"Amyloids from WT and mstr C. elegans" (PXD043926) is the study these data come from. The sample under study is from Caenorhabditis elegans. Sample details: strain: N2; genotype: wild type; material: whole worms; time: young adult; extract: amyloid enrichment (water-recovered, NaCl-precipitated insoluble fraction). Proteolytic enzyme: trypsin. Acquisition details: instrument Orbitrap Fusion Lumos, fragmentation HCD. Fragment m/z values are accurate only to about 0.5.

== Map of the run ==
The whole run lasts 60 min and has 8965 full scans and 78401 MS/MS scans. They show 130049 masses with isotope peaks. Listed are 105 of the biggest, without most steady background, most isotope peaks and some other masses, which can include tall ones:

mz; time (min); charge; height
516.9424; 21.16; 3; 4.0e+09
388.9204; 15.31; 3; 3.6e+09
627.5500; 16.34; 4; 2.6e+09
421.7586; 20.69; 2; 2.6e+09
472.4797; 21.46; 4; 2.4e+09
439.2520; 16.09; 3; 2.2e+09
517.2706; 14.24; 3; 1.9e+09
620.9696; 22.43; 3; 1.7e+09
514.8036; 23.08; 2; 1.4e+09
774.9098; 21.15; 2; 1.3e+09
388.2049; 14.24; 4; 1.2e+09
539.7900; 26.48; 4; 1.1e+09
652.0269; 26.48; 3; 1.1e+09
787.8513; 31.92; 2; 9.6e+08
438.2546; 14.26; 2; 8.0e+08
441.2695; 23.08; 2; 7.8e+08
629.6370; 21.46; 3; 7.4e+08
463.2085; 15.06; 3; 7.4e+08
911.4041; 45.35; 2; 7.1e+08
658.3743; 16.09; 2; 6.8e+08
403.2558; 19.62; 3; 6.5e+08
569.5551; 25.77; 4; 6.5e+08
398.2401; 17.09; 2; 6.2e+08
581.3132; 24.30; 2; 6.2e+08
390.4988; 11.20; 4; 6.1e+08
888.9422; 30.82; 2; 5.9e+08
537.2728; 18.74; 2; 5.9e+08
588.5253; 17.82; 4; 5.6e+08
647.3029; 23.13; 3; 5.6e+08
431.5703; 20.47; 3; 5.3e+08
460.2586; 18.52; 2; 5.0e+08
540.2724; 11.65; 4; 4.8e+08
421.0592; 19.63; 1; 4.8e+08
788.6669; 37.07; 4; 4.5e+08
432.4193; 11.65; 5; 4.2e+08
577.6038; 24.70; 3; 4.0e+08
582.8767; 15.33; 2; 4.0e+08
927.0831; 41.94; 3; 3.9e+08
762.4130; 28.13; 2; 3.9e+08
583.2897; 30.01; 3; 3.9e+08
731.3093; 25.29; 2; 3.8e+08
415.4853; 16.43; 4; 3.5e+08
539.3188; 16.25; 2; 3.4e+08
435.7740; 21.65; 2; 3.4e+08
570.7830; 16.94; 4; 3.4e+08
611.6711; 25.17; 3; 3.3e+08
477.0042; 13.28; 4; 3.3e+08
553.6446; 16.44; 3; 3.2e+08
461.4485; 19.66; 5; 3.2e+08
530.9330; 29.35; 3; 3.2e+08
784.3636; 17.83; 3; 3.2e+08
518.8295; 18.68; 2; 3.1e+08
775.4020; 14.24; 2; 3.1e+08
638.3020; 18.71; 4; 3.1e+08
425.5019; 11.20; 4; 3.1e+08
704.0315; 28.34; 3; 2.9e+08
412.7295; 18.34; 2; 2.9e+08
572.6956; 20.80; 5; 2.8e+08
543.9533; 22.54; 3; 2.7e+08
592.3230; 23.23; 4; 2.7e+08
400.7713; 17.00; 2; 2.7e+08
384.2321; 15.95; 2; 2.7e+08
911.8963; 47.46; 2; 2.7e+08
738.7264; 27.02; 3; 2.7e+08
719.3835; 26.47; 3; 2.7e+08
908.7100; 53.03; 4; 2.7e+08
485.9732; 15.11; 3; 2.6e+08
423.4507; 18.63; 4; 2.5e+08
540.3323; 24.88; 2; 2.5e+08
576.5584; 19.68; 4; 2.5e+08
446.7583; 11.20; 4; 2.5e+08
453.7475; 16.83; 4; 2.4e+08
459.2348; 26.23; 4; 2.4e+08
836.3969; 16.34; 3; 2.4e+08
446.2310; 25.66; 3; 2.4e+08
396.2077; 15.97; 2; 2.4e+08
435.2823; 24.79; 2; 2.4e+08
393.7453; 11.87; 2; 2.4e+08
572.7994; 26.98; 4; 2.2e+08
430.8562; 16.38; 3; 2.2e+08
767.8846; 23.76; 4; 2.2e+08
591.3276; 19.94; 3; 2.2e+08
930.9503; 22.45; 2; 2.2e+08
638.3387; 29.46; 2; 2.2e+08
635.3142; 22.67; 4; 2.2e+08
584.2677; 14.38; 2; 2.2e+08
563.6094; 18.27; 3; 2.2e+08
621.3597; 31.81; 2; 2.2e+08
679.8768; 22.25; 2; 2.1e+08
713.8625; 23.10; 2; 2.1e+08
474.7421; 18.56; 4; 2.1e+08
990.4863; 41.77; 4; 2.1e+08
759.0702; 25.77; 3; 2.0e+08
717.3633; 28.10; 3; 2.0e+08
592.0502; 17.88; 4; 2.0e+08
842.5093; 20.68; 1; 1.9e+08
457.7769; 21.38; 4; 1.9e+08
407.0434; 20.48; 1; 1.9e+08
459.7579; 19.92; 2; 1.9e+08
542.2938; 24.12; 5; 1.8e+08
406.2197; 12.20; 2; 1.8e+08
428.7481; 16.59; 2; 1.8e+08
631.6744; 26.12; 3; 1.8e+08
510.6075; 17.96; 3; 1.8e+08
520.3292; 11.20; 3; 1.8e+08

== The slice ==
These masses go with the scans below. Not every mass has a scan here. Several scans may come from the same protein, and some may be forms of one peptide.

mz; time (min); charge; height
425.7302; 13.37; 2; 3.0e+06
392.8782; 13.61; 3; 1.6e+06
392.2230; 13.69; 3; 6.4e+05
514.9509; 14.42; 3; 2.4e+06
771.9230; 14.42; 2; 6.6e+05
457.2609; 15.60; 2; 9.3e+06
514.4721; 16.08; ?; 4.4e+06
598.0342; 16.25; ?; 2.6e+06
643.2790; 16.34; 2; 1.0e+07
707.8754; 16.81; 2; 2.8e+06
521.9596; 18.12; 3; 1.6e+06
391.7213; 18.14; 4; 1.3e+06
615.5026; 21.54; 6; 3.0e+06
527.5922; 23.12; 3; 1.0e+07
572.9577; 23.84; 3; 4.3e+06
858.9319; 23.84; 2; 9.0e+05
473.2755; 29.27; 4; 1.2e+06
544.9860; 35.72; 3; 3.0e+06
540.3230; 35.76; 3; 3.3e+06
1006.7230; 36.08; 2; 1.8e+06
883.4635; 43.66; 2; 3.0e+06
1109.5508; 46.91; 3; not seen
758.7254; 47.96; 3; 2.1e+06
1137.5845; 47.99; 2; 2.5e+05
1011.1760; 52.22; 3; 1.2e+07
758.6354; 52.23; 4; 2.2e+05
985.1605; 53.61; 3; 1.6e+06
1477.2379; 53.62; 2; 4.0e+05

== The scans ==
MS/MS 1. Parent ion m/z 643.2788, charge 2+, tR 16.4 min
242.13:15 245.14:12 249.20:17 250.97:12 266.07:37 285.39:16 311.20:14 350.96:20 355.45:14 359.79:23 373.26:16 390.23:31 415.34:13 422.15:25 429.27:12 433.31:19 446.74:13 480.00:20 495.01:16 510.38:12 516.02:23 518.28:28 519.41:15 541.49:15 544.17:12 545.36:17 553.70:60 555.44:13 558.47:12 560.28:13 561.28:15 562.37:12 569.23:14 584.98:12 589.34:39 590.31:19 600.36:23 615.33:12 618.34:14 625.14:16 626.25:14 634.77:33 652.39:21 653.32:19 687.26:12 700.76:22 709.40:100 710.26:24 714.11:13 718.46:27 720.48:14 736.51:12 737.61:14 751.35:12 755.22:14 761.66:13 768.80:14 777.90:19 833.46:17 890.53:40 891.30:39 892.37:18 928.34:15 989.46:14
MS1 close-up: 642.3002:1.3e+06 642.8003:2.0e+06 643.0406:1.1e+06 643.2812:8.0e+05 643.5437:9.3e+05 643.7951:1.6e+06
ID: unassigned

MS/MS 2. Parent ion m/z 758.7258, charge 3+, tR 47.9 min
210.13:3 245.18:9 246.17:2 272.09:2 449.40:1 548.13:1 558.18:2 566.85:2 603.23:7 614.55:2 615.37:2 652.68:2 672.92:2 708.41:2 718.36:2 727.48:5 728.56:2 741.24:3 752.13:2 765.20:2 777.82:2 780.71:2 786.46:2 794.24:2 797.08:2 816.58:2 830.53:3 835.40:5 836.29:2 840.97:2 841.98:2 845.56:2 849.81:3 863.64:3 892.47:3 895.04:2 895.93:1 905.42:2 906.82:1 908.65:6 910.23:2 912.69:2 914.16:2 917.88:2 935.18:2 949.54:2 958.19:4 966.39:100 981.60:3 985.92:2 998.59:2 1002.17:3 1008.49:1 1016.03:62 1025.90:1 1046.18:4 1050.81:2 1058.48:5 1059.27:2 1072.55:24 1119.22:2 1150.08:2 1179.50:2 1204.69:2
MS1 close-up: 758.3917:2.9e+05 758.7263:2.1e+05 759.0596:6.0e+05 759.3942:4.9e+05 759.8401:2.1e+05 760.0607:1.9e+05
ID: DRVAATLPSDEELRDFDVLI [0.90]
Peaks accounted for: 245.18 -> y2 | 727.48 -> b7 | 728.56 -> b7 M+1 | 966.39 -> b17²⁺ | 1002.17 -> y18²⁺

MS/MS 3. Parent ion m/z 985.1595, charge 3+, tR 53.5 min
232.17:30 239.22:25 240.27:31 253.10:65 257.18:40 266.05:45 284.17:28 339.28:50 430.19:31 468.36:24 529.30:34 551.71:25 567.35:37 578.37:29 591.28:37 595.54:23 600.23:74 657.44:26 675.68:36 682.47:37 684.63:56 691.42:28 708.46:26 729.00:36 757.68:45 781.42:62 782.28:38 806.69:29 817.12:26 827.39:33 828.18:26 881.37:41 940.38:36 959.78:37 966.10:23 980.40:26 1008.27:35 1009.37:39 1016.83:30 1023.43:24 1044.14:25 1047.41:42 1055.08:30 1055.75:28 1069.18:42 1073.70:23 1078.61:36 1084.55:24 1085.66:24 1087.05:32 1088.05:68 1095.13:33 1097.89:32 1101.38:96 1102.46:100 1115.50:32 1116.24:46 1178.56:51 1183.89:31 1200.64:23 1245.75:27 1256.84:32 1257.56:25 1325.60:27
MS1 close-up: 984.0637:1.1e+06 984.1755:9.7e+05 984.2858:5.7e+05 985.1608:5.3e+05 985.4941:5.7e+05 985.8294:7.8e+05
ID: QQPLQLDDYPVSFVESVKVPTAC[+57.0215]VAY [0.90]
Peaks accounted for: 239.22 -> b2-H2O | 253.10 -> y2 | 257.18 -> b2 | 578.37 -> b5-NH3 | 595.54 -> b5 | 691.42 -> b6-NH3 | 708.46 -> b6 | 781.42 -> y7 | 782.28 -> y7 M+1 | 1084.55 -> b9-NH3 | 1087.05 -> b19²⁺ | 1101.38 -> b9

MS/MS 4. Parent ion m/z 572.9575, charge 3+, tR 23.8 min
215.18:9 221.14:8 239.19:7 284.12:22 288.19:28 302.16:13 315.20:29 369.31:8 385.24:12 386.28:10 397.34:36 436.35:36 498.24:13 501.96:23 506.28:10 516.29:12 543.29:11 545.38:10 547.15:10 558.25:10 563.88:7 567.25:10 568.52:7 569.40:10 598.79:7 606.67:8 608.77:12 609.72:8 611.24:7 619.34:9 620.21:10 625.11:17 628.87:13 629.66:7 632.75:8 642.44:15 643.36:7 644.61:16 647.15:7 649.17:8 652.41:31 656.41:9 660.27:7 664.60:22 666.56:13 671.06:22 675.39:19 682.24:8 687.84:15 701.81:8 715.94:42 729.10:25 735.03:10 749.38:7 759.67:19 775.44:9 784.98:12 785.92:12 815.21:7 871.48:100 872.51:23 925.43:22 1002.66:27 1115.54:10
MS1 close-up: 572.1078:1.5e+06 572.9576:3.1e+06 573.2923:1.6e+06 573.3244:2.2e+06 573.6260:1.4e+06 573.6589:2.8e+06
ID: AQDVSTLMPNDLKER [0.99]
Peaks accounted for: 315.20 -> b3 | 397.34 -> b4-NH3 | 436.35 -> y7²⁺ | 501.96 -> y8²⁺ | 545.38 -> y4 | 558.25 -> y9²⁺ | 567.25 -> parent-H2O³⁺ | 608.77 -> y10²⁺ | 642.44 -> y5-H2O | 643.36 -> y5-H2O M+1 | 652.41 -> y11²⁺ | 660.27 -> y5 | 701.81 -> y12²⁺ | 759.67 -> y13²⁺ | 871.48 -> y7 | 872.51 -> y7 M+1 | 1002.66 -> y8 | 1115.54 -> y9

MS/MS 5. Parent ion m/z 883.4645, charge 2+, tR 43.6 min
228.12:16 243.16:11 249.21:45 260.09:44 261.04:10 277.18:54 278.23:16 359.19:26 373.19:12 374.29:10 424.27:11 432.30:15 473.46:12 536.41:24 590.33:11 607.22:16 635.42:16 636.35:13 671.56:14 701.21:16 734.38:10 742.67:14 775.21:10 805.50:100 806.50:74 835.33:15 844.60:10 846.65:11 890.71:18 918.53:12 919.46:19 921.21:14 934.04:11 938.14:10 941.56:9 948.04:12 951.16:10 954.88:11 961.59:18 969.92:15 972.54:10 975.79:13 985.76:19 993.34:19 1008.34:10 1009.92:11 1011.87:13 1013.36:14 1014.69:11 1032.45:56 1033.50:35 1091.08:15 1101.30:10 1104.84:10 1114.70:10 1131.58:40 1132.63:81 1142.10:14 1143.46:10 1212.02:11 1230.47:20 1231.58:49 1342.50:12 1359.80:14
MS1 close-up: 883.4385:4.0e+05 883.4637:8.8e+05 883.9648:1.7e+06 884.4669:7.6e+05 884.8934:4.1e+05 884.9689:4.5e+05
ID: YLMQVVNIPFEEGVK [0.99]
Peaks accounted for: 228.12 -> y2-H2O | 249.21 -> a2 | 277.18 -> b2 | 432.30 -> y4 | 536.41 -> b4 | 635.42 -> b5 | 734.38 -> b6 | 805.50 -> y7 | 918.53 -> y8 | 961.59 -> b8 | 1032.45 -> y9 | 1033.50 -> y9 M+1 | 1114.70 -> y10-NH3 | 1131.58 -> y10 | 1230.47 -> y11

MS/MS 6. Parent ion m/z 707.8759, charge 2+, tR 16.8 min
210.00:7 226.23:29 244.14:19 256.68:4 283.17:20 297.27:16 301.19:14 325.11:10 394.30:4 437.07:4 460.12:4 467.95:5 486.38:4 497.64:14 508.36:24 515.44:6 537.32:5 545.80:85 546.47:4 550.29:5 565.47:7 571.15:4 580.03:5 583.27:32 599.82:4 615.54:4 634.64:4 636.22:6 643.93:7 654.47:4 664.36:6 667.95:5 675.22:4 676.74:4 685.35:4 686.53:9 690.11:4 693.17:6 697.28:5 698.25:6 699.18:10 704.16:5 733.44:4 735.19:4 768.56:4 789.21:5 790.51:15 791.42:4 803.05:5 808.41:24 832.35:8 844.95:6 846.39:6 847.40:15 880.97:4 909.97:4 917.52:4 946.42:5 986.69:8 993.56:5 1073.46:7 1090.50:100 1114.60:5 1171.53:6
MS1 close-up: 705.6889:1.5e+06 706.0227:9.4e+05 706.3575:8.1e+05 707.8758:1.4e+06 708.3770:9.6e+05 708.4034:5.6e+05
ID: GAPVPGKPGAPGQGPQ [0.99]
Peaks accounted for: 226.23 -> b3 | 244.14 -> y2 | 283.17 -> y3-H2O | 297.27 -> a4 | 301.19 -> y3 | 325.11 -> b4 | 394.30 -> a5 | 486.38 -> y5 | 497.64 -> y11²⁺ | 545.80 -> y12²⁺ | 583.27 -> y6 | 654.47 -> y7 | 686.53 -> b8-H2O | 699.18 -> parent-H2O²⁺ | 733.44 -> a9 | 808.41 -> y9 | 832.35 -> b10 | 986.69 -> b12 | 993.56 -> y11 | 1073.46 -> y12-NH3 | 1090.50 -> y12 | 1114.60 -> b13

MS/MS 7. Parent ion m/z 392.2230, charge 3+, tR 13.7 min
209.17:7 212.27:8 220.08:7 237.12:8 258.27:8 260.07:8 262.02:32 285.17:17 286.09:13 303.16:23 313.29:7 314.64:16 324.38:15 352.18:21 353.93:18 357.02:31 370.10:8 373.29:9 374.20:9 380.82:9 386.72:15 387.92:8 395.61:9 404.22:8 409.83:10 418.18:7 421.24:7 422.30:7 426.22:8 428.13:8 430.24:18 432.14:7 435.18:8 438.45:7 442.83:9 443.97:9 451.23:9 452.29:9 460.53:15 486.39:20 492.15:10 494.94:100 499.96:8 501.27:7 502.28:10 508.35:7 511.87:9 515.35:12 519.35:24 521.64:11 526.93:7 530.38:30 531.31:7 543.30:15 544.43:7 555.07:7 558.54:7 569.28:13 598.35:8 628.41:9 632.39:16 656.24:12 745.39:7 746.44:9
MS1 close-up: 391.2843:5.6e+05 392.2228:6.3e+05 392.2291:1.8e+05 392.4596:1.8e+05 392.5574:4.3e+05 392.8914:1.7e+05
ID: DASRLLKESR [0.99]
Peaks accounted for: 262.02 -> y2 | 373.29 -> y6²⁺ or y3-H2O | 430.24 -> b4 | 451.23 -> y7²⁺ | 494.94 -> y8²⁺ | 502.28 -> y4-NH3 | 519.35 -> y4 | 530.38 -> y9²⁺ | 543.30 -> b5 | 544.43 -> b5 M+1 | 632.39 -> y5 | 745.39 -> y6

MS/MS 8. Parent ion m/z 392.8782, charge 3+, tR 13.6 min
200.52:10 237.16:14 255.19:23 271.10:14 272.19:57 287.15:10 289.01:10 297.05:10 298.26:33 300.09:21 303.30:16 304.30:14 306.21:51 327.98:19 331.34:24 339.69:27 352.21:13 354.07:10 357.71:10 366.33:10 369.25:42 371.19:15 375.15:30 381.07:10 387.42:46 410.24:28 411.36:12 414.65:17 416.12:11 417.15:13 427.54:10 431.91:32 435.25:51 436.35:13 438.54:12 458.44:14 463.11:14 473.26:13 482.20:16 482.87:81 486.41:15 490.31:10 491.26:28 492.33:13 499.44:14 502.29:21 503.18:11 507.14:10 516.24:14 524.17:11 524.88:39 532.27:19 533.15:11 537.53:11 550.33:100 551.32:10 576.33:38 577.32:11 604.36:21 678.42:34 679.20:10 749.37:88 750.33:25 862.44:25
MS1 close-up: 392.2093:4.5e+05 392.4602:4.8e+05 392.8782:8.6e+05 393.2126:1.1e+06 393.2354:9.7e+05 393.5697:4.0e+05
ID: KWLAKDEMR [0.99]
Peaks accounted for: 306.21 -> y2 | 339.69 -> y5²⁺ | 375.15 -> y6²⁺ | 431.91 -> y7²⁺ | 435.25 -> y3 | 499.44 -> b4 | 524.88 -> y8²⁺ | 550.33 -> y4 | 551.32 -> y4 M+1 | 678.42 -> y5 | 749.37 -> y6 | 750.33 -> y6 M+1 | 862.44 -> y7

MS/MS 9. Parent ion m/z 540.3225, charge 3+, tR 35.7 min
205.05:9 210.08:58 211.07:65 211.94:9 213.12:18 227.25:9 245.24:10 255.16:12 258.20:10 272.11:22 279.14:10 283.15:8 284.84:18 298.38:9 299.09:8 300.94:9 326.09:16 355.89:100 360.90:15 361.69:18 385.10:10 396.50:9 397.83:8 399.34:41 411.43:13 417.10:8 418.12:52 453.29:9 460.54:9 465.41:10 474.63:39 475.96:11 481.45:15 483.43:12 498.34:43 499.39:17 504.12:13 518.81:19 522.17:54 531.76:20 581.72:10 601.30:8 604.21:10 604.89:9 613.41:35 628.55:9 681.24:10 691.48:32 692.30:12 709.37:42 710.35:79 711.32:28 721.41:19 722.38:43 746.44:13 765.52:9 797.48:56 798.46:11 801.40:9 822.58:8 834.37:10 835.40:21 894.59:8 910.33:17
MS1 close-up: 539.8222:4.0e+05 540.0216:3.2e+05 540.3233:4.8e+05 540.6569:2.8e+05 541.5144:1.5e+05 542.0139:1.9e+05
ID: EKAGLPLISPDLIPR [0.99]
Peaks accounted for: 255.16 -> y2-NH3 | 258.20 -> b2 | 272.11 -> y2 | 385.10 -> y3 | 399.34 -> y7²⁺ | 498.34 -> y4 | 613.41 -> y5 | 709.37 -> b7 | 710.35 -> y6 | 711.32 -> y6 M+1 | 797.48 -> y7 | 798.46 -> y7 M+1 | 822.58 -> b8

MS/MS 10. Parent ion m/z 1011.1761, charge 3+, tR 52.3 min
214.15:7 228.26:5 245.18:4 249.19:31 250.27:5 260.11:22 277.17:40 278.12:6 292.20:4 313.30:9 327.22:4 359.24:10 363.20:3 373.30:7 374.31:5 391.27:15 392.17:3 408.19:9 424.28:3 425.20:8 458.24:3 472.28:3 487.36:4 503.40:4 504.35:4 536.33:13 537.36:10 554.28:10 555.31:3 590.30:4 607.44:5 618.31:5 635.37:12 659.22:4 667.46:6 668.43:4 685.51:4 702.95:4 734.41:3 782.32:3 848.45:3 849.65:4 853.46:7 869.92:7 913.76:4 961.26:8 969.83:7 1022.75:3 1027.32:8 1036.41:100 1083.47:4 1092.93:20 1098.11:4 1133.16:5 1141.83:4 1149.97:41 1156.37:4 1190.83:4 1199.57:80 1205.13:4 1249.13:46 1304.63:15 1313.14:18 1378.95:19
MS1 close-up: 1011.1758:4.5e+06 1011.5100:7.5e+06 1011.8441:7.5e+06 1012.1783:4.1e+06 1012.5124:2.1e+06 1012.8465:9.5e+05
Compared with scan 5, the neutral mass is about 1265.59 Da heavier. Shared peaks include that scan's b2, b4, b5 and b6.
ID: YLMQVVNIPFEEGVKQFGVADLYKED [0.99]
Peaks accounted for: 245.18 -> y2-H2O | 249.19 -> a2 | 277.17 -> b2 | 391.27 -> y3 | 392.17 -> y3 M+1 | 408.19 -> b3 | 536.33 -> b4 | 554.28 -> y4 | 555.31 -> y4 M+1 | 618.31 -> b5-NH3 | 635.37 -> b5 | 667.46 -> y5 | 734.41 -> b6 | 782.32 -> y6 | 848.45 -> b7 | 849.65 -> y15²⁺ | 853.46 -> y7 | 1027.32 -> y18-H2O²⁺ | 1036.41 -> y18²⁺ | 1092.93 -> y19²⁺ | 1149.97 -> y20²⁺ | 1199.57 -> y21²⁺ | 1249.13 -> y22²⁺ | 1313.14 -> y23²⁺ or b23-NH3²⁺

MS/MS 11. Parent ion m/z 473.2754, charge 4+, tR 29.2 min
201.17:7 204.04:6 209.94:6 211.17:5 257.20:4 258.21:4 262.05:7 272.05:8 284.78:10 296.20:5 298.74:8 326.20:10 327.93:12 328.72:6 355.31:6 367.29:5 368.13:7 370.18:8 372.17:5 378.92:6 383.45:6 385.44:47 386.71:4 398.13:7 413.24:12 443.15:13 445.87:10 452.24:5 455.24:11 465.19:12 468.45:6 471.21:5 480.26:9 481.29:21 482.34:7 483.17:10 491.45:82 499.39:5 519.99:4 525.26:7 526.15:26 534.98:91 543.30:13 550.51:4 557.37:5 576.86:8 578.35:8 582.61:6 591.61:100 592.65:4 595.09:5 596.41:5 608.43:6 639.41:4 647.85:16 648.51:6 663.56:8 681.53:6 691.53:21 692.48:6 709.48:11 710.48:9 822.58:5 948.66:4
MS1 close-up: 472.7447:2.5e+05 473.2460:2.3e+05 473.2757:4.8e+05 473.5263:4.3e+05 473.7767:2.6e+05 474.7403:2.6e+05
Against scan 9, the neutral mass is about 271.13 Da heavier. Shared peaks include scan 9's b2, b7 and b8. Moved by the same mass, divided by the ion's charge: scan 9's y2 to 543.30 (y4 here), y7²⁺ to 534.98 (y9²⁺ here).
ID: EKAGLPLISPDLIPRDR [0.99]
Peaks accounted for: 258.21 -> b2 | 298.74 -> b6²⁺ | 327.93 -> y8³⁺ | 385.44 -> y6²⁺ | 455.24 -> b9²⁺ | 481.29 -> b5-H2O | 482.34 -> b5-H2O M+1 | 491.45 -> y8²⁺ | 499.39 -> b5 | 525.26 -> y4-H2O | 534.98 -> y9²⁺ | 543.30 -> y4 | 578.35 -> b6-H2O | 591.61 -> y10²⁺ | 596.41 -> b6 | 647.85 -> y11²⁺ | 691.53 -> b7-H2O | 709.48 -> b7 | 822.58 -> b8

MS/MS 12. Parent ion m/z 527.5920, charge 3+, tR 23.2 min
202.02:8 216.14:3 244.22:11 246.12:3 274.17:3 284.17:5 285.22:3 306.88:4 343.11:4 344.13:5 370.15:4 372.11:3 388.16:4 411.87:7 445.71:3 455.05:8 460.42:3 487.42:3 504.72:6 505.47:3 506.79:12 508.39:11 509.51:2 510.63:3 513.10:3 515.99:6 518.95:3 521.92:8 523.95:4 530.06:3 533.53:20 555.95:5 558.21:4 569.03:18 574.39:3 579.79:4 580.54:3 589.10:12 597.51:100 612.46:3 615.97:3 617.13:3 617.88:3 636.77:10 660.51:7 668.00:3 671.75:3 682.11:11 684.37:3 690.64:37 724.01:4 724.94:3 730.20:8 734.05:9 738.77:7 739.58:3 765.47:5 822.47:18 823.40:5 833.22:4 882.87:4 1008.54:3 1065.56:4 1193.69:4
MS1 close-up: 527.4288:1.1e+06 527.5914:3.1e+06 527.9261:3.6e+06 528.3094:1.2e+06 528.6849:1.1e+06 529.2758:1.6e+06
ID: NSWGAGWGEKGYIR [0.99]
Peaks accounted for: 202.02 -> b2 | 370.15 -> b3-H2O | 388.16 -> b3 | 411.87 -> y7²⁺ | 508.39 -> y4 | 509.51 -> y4 M+1 | 521.92 -> parent-H2O³⁺ | 533.53 -> y9²⁺ | 569.03 -> y10²⁺ | 597.51 -> y11²⁺ | 690.64 -> y12²⁺ | 734.05 -> y13²⁺ | 765.47 -> y6 | 822.47 -> y7 | 823.40 -> y7 M+1 | 1008.54 -> y8 | 1065.56 -> y9 | 1193.69 -> y11

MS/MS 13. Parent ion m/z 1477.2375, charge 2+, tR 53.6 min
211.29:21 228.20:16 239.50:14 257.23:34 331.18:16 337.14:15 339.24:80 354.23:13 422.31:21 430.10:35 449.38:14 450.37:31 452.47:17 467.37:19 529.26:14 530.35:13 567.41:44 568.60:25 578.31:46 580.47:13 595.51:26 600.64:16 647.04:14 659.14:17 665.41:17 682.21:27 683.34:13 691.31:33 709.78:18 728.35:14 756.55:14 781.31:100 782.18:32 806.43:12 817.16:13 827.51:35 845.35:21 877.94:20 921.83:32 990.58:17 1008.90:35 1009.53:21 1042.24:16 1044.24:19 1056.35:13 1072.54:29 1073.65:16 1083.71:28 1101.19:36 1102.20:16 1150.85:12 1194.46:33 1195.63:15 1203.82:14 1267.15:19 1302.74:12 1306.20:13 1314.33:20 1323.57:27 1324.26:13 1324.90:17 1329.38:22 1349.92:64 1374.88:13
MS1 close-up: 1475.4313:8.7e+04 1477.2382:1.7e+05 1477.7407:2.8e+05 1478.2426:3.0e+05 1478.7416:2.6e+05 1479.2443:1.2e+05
Same neutral mass as scan 3, at another charge and at about the same time. Recurring here: scan 3's b2, b5, b9 and y7.
ID: QQPLQLDDYPVSFVESVKVPTAC[+57.0215]VAY [0.90]
Peaks accounted for: 257.23 -> b2 | 337.14 -> b3-NH3 | 354.23 -> b3 | 449.38 -> b4-H2O | 467.37 -> b4 | 578.31 -> b5-NH3 | 595.51 -> b5 | 691.31 -> b6-NH3 | 781.31 -> y7 | 782.18 -> y7 M+1 | 806.43 -> b7-NH3 | 1101.19 -> b9 | 1102.20 -> b9 M+1 | 1194.46 -> y11 | 1195.63 -> y11 M+1 | 1323.57 -> y12

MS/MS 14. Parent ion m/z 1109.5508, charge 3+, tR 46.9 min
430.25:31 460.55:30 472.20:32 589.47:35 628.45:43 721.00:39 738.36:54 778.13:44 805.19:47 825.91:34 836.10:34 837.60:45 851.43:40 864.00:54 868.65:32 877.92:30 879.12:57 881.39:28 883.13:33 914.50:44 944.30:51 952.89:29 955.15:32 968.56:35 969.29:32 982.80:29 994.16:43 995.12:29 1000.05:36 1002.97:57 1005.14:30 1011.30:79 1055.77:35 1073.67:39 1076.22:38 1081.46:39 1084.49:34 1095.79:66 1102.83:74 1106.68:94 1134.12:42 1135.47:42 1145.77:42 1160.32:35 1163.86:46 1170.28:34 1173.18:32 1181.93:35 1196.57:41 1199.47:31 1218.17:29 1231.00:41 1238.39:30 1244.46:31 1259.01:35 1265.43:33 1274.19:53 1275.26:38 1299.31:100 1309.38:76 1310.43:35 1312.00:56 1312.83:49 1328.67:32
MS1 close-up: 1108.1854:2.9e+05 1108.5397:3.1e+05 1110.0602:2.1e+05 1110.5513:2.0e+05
ID: ESRQQPLQ[+0.9840]LDDYPVSFVESVKVPTAC[+57.0215]VAY [0.15] / ESRQQ[+0.9840]PLQLDDYPVSFVESVKVPTAC[+57.0215]VAY [0.10] / ESRQ[+0.9840]QPLQLDDYPVSFVESVKVPTAC[+57.0215]VAY [0.10]
The site of the modification is ambiguous.
Peaks accounted for (best match): 836.10 -> b14²⁺ | 952.89 -> b16²⁺ | 968.56 -> b8 | 1002.97 -> b17²⁺ | 1081.46 -> b9 | 1160.32 -> b20²⁺ | 1196.57 -> b10 | 1244.46 -> y22²⁺

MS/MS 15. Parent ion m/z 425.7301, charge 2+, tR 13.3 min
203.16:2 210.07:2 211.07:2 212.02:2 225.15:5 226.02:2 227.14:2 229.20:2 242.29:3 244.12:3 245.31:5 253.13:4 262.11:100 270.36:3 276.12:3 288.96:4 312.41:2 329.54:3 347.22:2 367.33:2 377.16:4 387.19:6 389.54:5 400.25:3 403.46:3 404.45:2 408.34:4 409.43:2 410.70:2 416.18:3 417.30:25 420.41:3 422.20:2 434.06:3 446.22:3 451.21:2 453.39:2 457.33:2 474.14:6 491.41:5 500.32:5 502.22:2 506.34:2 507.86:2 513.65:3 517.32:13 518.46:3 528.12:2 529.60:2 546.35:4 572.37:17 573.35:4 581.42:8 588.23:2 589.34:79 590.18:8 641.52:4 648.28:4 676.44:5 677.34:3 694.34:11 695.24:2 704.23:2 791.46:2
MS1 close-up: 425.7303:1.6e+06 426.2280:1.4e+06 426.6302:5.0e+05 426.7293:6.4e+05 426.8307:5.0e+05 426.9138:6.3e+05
ID: RLFGDSR [0.99]
Peaks accounted for: 242.29 -> a2 | 244.12 -> y2-H2O | 253.13 -> b2-NH3 | 262.11 -> y2 | 377.16 -> y3 | 400.25 -> b3-NH3 | 416.18 -> y4-H2O | 417.30 -> b3 | 457.33 -> b4-NH3 | 572.37 -> b5-NH3 | 573.35 -> b5-NH3 M+1 | 581.42 -> y5 | 589.34 -> b5 | 590.18 -> b5 M+1 | 694.34 -> y6 | 695.24 -> y6 M+1

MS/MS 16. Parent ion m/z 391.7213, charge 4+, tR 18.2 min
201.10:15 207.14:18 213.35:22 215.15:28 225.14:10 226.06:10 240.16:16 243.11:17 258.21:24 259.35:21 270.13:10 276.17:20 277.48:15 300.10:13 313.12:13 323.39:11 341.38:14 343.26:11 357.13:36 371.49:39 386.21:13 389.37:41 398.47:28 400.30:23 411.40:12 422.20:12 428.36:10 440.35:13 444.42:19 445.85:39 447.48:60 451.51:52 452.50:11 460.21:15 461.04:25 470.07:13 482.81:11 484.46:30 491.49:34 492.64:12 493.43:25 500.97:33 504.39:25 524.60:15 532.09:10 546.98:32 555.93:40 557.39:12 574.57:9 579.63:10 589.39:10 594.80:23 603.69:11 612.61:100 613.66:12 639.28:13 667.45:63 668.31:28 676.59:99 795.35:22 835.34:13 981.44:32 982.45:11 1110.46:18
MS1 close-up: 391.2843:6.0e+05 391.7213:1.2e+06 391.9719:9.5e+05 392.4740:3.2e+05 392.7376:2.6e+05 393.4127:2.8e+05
ID: IVKLEGEKYDLEK [0.99]
Peaks accounted for: 213.35 -> b2 | 258.21 -> y2-H2O | 276.17 -> y2 | 323.39 -> b3-H2O | 341.38 -> b3 | 389.37 -> y3 | 398.47 -> y6²⁺ | 440.35 -> b8-H2O²⁺ | 451.51 -> y11³⁺ | 484.46 -> y12³⁺ | 491.49 -> y8²⁺ | 504.39 -> y4 | 555.93 -> y9²⁺ | 612.61 -> y10²⁺ | 667.45 -> y5 | 668.31 -> y5 M+1 | 676.59 -> y11²⁺

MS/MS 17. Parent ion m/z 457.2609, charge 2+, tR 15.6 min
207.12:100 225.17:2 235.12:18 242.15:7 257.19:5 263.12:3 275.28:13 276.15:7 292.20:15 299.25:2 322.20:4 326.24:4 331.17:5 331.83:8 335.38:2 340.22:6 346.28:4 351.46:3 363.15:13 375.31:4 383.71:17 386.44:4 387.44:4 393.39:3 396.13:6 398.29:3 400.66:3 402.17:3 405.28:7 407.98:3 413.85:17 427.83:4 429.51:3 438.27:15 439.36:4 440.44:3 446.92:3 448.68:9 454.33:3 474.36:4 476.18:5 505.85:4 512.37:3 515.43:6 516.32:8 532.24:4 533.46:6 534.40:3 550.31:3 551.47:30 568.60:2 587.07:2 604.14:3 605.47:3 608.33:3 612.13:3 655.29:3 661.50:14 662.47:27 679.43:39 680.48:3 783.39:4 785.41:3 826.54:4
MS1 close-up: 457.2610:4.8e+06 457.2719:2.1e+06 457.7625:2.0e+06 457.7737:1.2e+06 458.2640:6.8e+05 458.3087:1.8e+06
ID: SFQLYKK [0.95]
Peaks accounted for: 207.12 -> a2 | 235.12 -> b2 | 257.19 -> y2-H2O | 275.28 -> y2 | 363.15 -> b3 | 413.85 -> y6²⁺ | 438.27 -> y3 | 439.36 -> y3 M+1 | 476.18 -> b4 | 551.47 -> y4 | 662.47 -> y5-NH3 | 679.43 -> y5 | 680.48 -> y5 M+1 | 826.54 -> y6

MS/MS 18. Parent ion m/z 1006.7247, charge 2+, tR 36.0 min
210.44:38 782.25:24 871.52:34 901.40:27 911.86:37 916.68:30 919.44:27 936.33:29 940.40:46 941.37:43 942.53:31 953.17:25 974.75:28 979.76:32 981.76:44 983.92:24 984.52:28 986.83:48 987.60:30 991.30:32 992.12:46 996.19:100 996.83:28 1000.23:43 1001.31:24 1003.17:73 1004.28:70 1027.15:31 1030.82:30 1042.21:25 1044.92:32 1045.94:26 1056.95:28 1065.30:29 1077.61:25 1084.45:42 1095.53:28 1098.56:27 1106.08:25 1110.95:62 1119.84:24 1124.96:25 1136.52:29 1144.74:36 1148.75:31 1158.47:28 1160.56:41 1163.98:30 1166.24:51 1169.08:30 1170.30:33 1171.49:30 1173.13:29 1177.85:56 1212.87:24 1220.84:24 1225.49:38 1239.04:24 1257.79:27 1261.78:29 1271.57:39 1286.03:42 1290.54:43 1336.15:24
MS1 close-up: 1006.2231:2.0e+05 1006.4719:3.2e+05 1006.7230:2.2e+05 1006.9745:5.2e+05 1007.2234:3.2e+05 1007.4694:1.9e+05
ID: unassigned

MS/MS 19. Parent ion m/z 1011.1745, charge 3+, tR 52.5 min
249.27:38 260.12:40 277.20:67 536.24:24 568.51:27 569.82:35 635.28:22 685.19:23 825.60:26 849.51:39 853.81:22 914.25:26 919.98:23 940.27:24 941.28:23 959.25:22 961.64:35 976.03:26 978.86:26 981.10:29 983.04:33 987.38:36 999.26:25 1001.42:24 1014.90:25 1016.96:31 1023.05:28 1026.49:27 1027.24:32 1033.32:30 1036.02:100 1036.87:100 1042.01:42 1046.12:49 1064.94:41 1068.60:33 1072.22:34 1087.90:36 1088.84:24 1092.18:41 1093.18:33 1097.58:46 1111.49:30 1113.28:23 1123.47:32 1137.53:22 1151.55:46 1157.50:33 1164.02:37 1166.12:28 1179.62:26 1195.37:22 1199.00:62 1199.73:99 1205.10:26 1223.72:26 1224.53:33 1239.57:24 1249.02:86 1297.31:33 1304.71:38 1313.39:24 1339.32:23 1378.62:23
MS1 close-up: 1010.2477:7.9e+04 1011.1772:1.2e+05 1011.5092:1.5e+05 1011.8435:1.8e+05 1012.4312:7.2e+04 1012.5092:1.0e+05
Same precursor as scan 10 and at about the same time. The peaks in common include scan 10's b2, b4, b5, y15²⁺, y18²⁺ and y22²⁺.
ID: YLMQVVNIPFEEGVKQFGVADLYKED [0.90]
Peaks accounted for: 249.27 -> a2 | 277.20 -> b2 | 536.24 -> b4 | 635.28 -> b5 | 849.51 -> y15²⁺ | 914.25 -> y16²⁺ | 961.64 -> b8 | 987.38 -> y17²⁺ | 1036.02 -> y18²⁺ | 1199.00 -> y21²⁺ | 1239.57 -> b22²⁺ or y22-H2O²⁺ | 1249.02 -> y22²⁺ | 1378.62 -> y24²⁺

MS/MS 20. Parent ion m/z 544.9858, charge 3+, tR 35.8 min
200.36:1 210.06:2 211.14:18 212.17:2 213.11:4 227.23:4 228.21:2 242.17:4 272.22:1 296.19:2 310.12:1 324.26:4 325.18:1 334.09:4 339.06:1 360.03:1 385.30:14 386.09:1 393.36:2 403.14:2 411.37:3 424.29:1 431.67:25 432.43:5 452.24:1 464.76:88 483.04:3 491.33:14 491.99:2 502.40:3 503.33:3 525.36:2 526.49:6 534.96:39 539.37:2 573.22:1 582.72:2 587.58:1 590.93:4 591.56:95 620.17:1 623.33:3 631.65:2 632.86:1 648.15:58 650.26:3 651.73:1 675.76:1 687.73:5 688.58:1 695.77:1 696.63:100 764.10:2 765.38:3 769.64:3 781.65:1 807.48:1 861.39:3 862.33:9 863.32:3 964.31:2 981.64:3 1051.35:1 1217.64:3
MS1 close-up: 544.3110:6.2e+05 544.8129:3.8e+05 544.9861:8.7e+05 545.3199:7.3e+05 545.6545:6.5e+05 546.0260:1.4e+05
Compared with scan 11, the neutral mass is about 257.14 Da lighter. Shared peaks include that scan's y6²⁺, y8²⁺, y9²⁺, y10²⁺ and y11²⁺. Shifted by that mass: scan 11's b5 to 242.17 (b3 here).
ID: AGLPLISPDLIPRDR [0.99]
Peaks accounted for: 242.17 -> b3 | 385.30 -> y6²⁺ | 464.76 -> y12³⁺ | 491.33 -> y8²⁺ | 502.40 -> y13³⁺ | 525.36 -> y4-H2O | 534.96 -> y9²⁺ | 591.56 -> y10²⁺ | 648.15 -> y11²⁺ | 696.63 -> y12²⁺ | 769.64 -> y6 | 981.64 -> y8

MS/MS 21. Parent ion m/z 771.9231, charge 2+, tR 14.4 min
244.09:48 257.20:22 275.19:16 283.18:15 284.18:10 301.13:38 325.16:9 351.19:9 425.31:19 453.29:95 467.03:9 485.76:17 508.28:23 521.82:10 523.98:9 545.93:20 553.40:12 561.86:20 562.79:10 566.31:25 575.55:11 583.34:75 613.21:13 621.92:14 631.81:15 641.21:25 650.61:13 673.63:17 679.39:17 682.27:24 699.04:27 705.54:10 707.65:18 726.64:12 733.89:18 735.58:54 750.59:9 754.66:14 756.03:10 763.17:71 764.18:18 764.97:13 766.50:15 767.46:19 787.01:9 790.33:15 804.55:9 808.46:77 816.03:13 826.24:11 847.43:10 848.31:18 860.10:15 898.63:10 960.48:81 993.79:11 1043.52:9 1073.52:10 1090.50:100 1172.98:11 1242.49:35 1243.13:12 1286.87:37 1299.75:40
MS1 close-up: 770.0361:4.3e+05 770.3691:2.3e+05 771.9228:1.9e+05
Relative to scan 6, this peptide measures about 128.09 Da heavier. The peaks in common include scan 6's y2, y3, y6, y9, y12 and y12²⁺. Moved by the same mass: scan 6's b4 to 453.29 (b5 here), b10 to 960.48 (b11 here).
ID: KGAPVPGKPGAPGQGPQ [0.99]
Peaks accounted for: 244.09 -> y2 | 257.20 -> b3 | 283.18 -> y3-H2O | 301.13 -> y3 | 425.31 -> a5 | 453.29 -> b5 | 545.93 -> y12²⁺ | 566.31 -> y6-NH3 | 583.34 -> y6 | 679.39 -> y15²⁺ | 735.58 -> b8 | 763.17 -> parent-H2O²⁺ | 804.55 -> a9 | 808.46 -> y9 | 960.48 -> b11 | 1073.52 -> y12-NH3 | 1090.50 -> y12 | 1286.87 -> y14 | 1299.75 -> b15

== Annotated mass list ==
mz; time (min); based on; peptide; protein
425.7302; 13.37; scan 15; RLFGDSR; cpl-1
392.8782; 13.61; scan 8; KWLAKDEMR; ATP synthase F(0) complex subunit e, mitochondrial (Q21732)
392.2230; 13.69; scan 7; DASRLLKESR; vit-2
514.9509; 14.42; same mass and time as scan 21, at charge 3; KGAPVPGKPGAPGQGPQ; htz-1
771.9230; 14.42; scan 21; KGAPVPGKPGAPGQGPQ; htz-1
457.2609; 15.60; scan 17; SFQLYKK; cpl-1
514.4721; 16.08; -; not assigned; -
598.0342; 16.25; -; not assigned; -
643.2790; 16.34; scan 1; not assigned; -
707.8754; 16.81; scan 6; GAPVPGKPGAPGQGPQ; htz-1
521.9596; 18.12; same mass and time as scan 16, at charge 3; IVKLEGEKYDLEK; tnt-2
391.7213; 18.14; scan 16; IVKLEGEKYDLEK; tnt-2
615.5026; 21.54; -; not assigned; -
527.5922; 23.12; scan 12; NSWGAGWGEKGYIR; cpl-1
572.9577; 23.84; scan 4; AQDVSTLMPNDLKER; tnt-2
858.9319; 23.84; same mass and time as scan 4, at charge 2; AQDVSTLMPNDLKER; tnt-2
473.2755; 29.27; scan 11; EKAGLPLISPDLIPRDR; ndub-11
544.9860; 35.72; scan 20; AGLPLISPDLIPRDR; ndub-11
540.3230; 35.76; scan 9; EKAGLPLISPDLIPR; ndub-11
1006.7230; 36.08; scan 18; not assigned; -
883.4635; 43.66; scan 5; YLMQVVNIPFEEGVK; ATP synthase F(0) complex subunit e, mitochondrial (Q21732)
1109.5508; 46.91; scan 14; ESRQQPLQ[+0.9840]LDDYPVSFVESVKVPTAC[+57.0215]VAY (only a guess); vit-2, if the peptide is right
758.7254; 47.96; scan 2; DRVAATLPSDEELRDFDVLI; ndub-11
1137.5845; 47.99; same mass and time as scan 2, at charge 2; DRVAATLPSDEELRDFDVLI; ndub-11
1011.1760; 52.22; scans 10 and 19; YLMQVVNIPFEEGVKQFGVADLYKED; ATP synthase F(0) complex subunit e, mitochondrial (Q21732)
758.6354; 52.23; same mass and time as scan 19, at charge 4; YLMQVVNIPFEEGVKQFGVADLYKED; ATP synthase F(0) complex subunit e, mitochondrial (Q21732)
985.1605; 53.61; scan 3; QQPLQLDDYPVSFVESVKVPTAC[+57.0215]VAY; vit-2
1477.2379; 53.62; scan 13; QQPLQLDDYPVSFVESVKVPTAC[+57.0215]VAY; vit-2

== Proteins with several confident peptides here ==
- Scans 2, 9, 11 and 20: 4 peptides of NADH dehydrogenase [ubiquinone] 1 beta subcomplex subunit 11, mitochondrial (ndub-11, O44509). These scans cover residues 147-181 of its 181 residues.
- Scans 3, 7 and 13: 2 peptides of Vitellogenin-2 (vit-2, P05690). These scans cover residues 1578-1613 of its 1613 residues. Scan 14 may belong here too.
- Scans 4 and 16: 2 peptides of Troponin T (tnt-2, Q7Z072). These scans cover residues 230-244 and 252-264 of its 428 residues.
- Scans 5, 8, 10 and 19: 3 peptides of ATP synthase F(0) complex subunit e, mitochondrial (CELE_R04F11.2, Q21732). These scans cover residues 73-107 of its 107 residues.
- Scans 6 and 21: 2 peptides of Histone H2A.V (htz-1, Q27511). These scans cover residues 124-140 of its 140 residues.
- Scans 12, 15 and 17: 3 peptides of Cathepsin L-like (cpl-1, O45734). These scans cover residues 99-105, 262-268 and 304-317 of its 337 residues.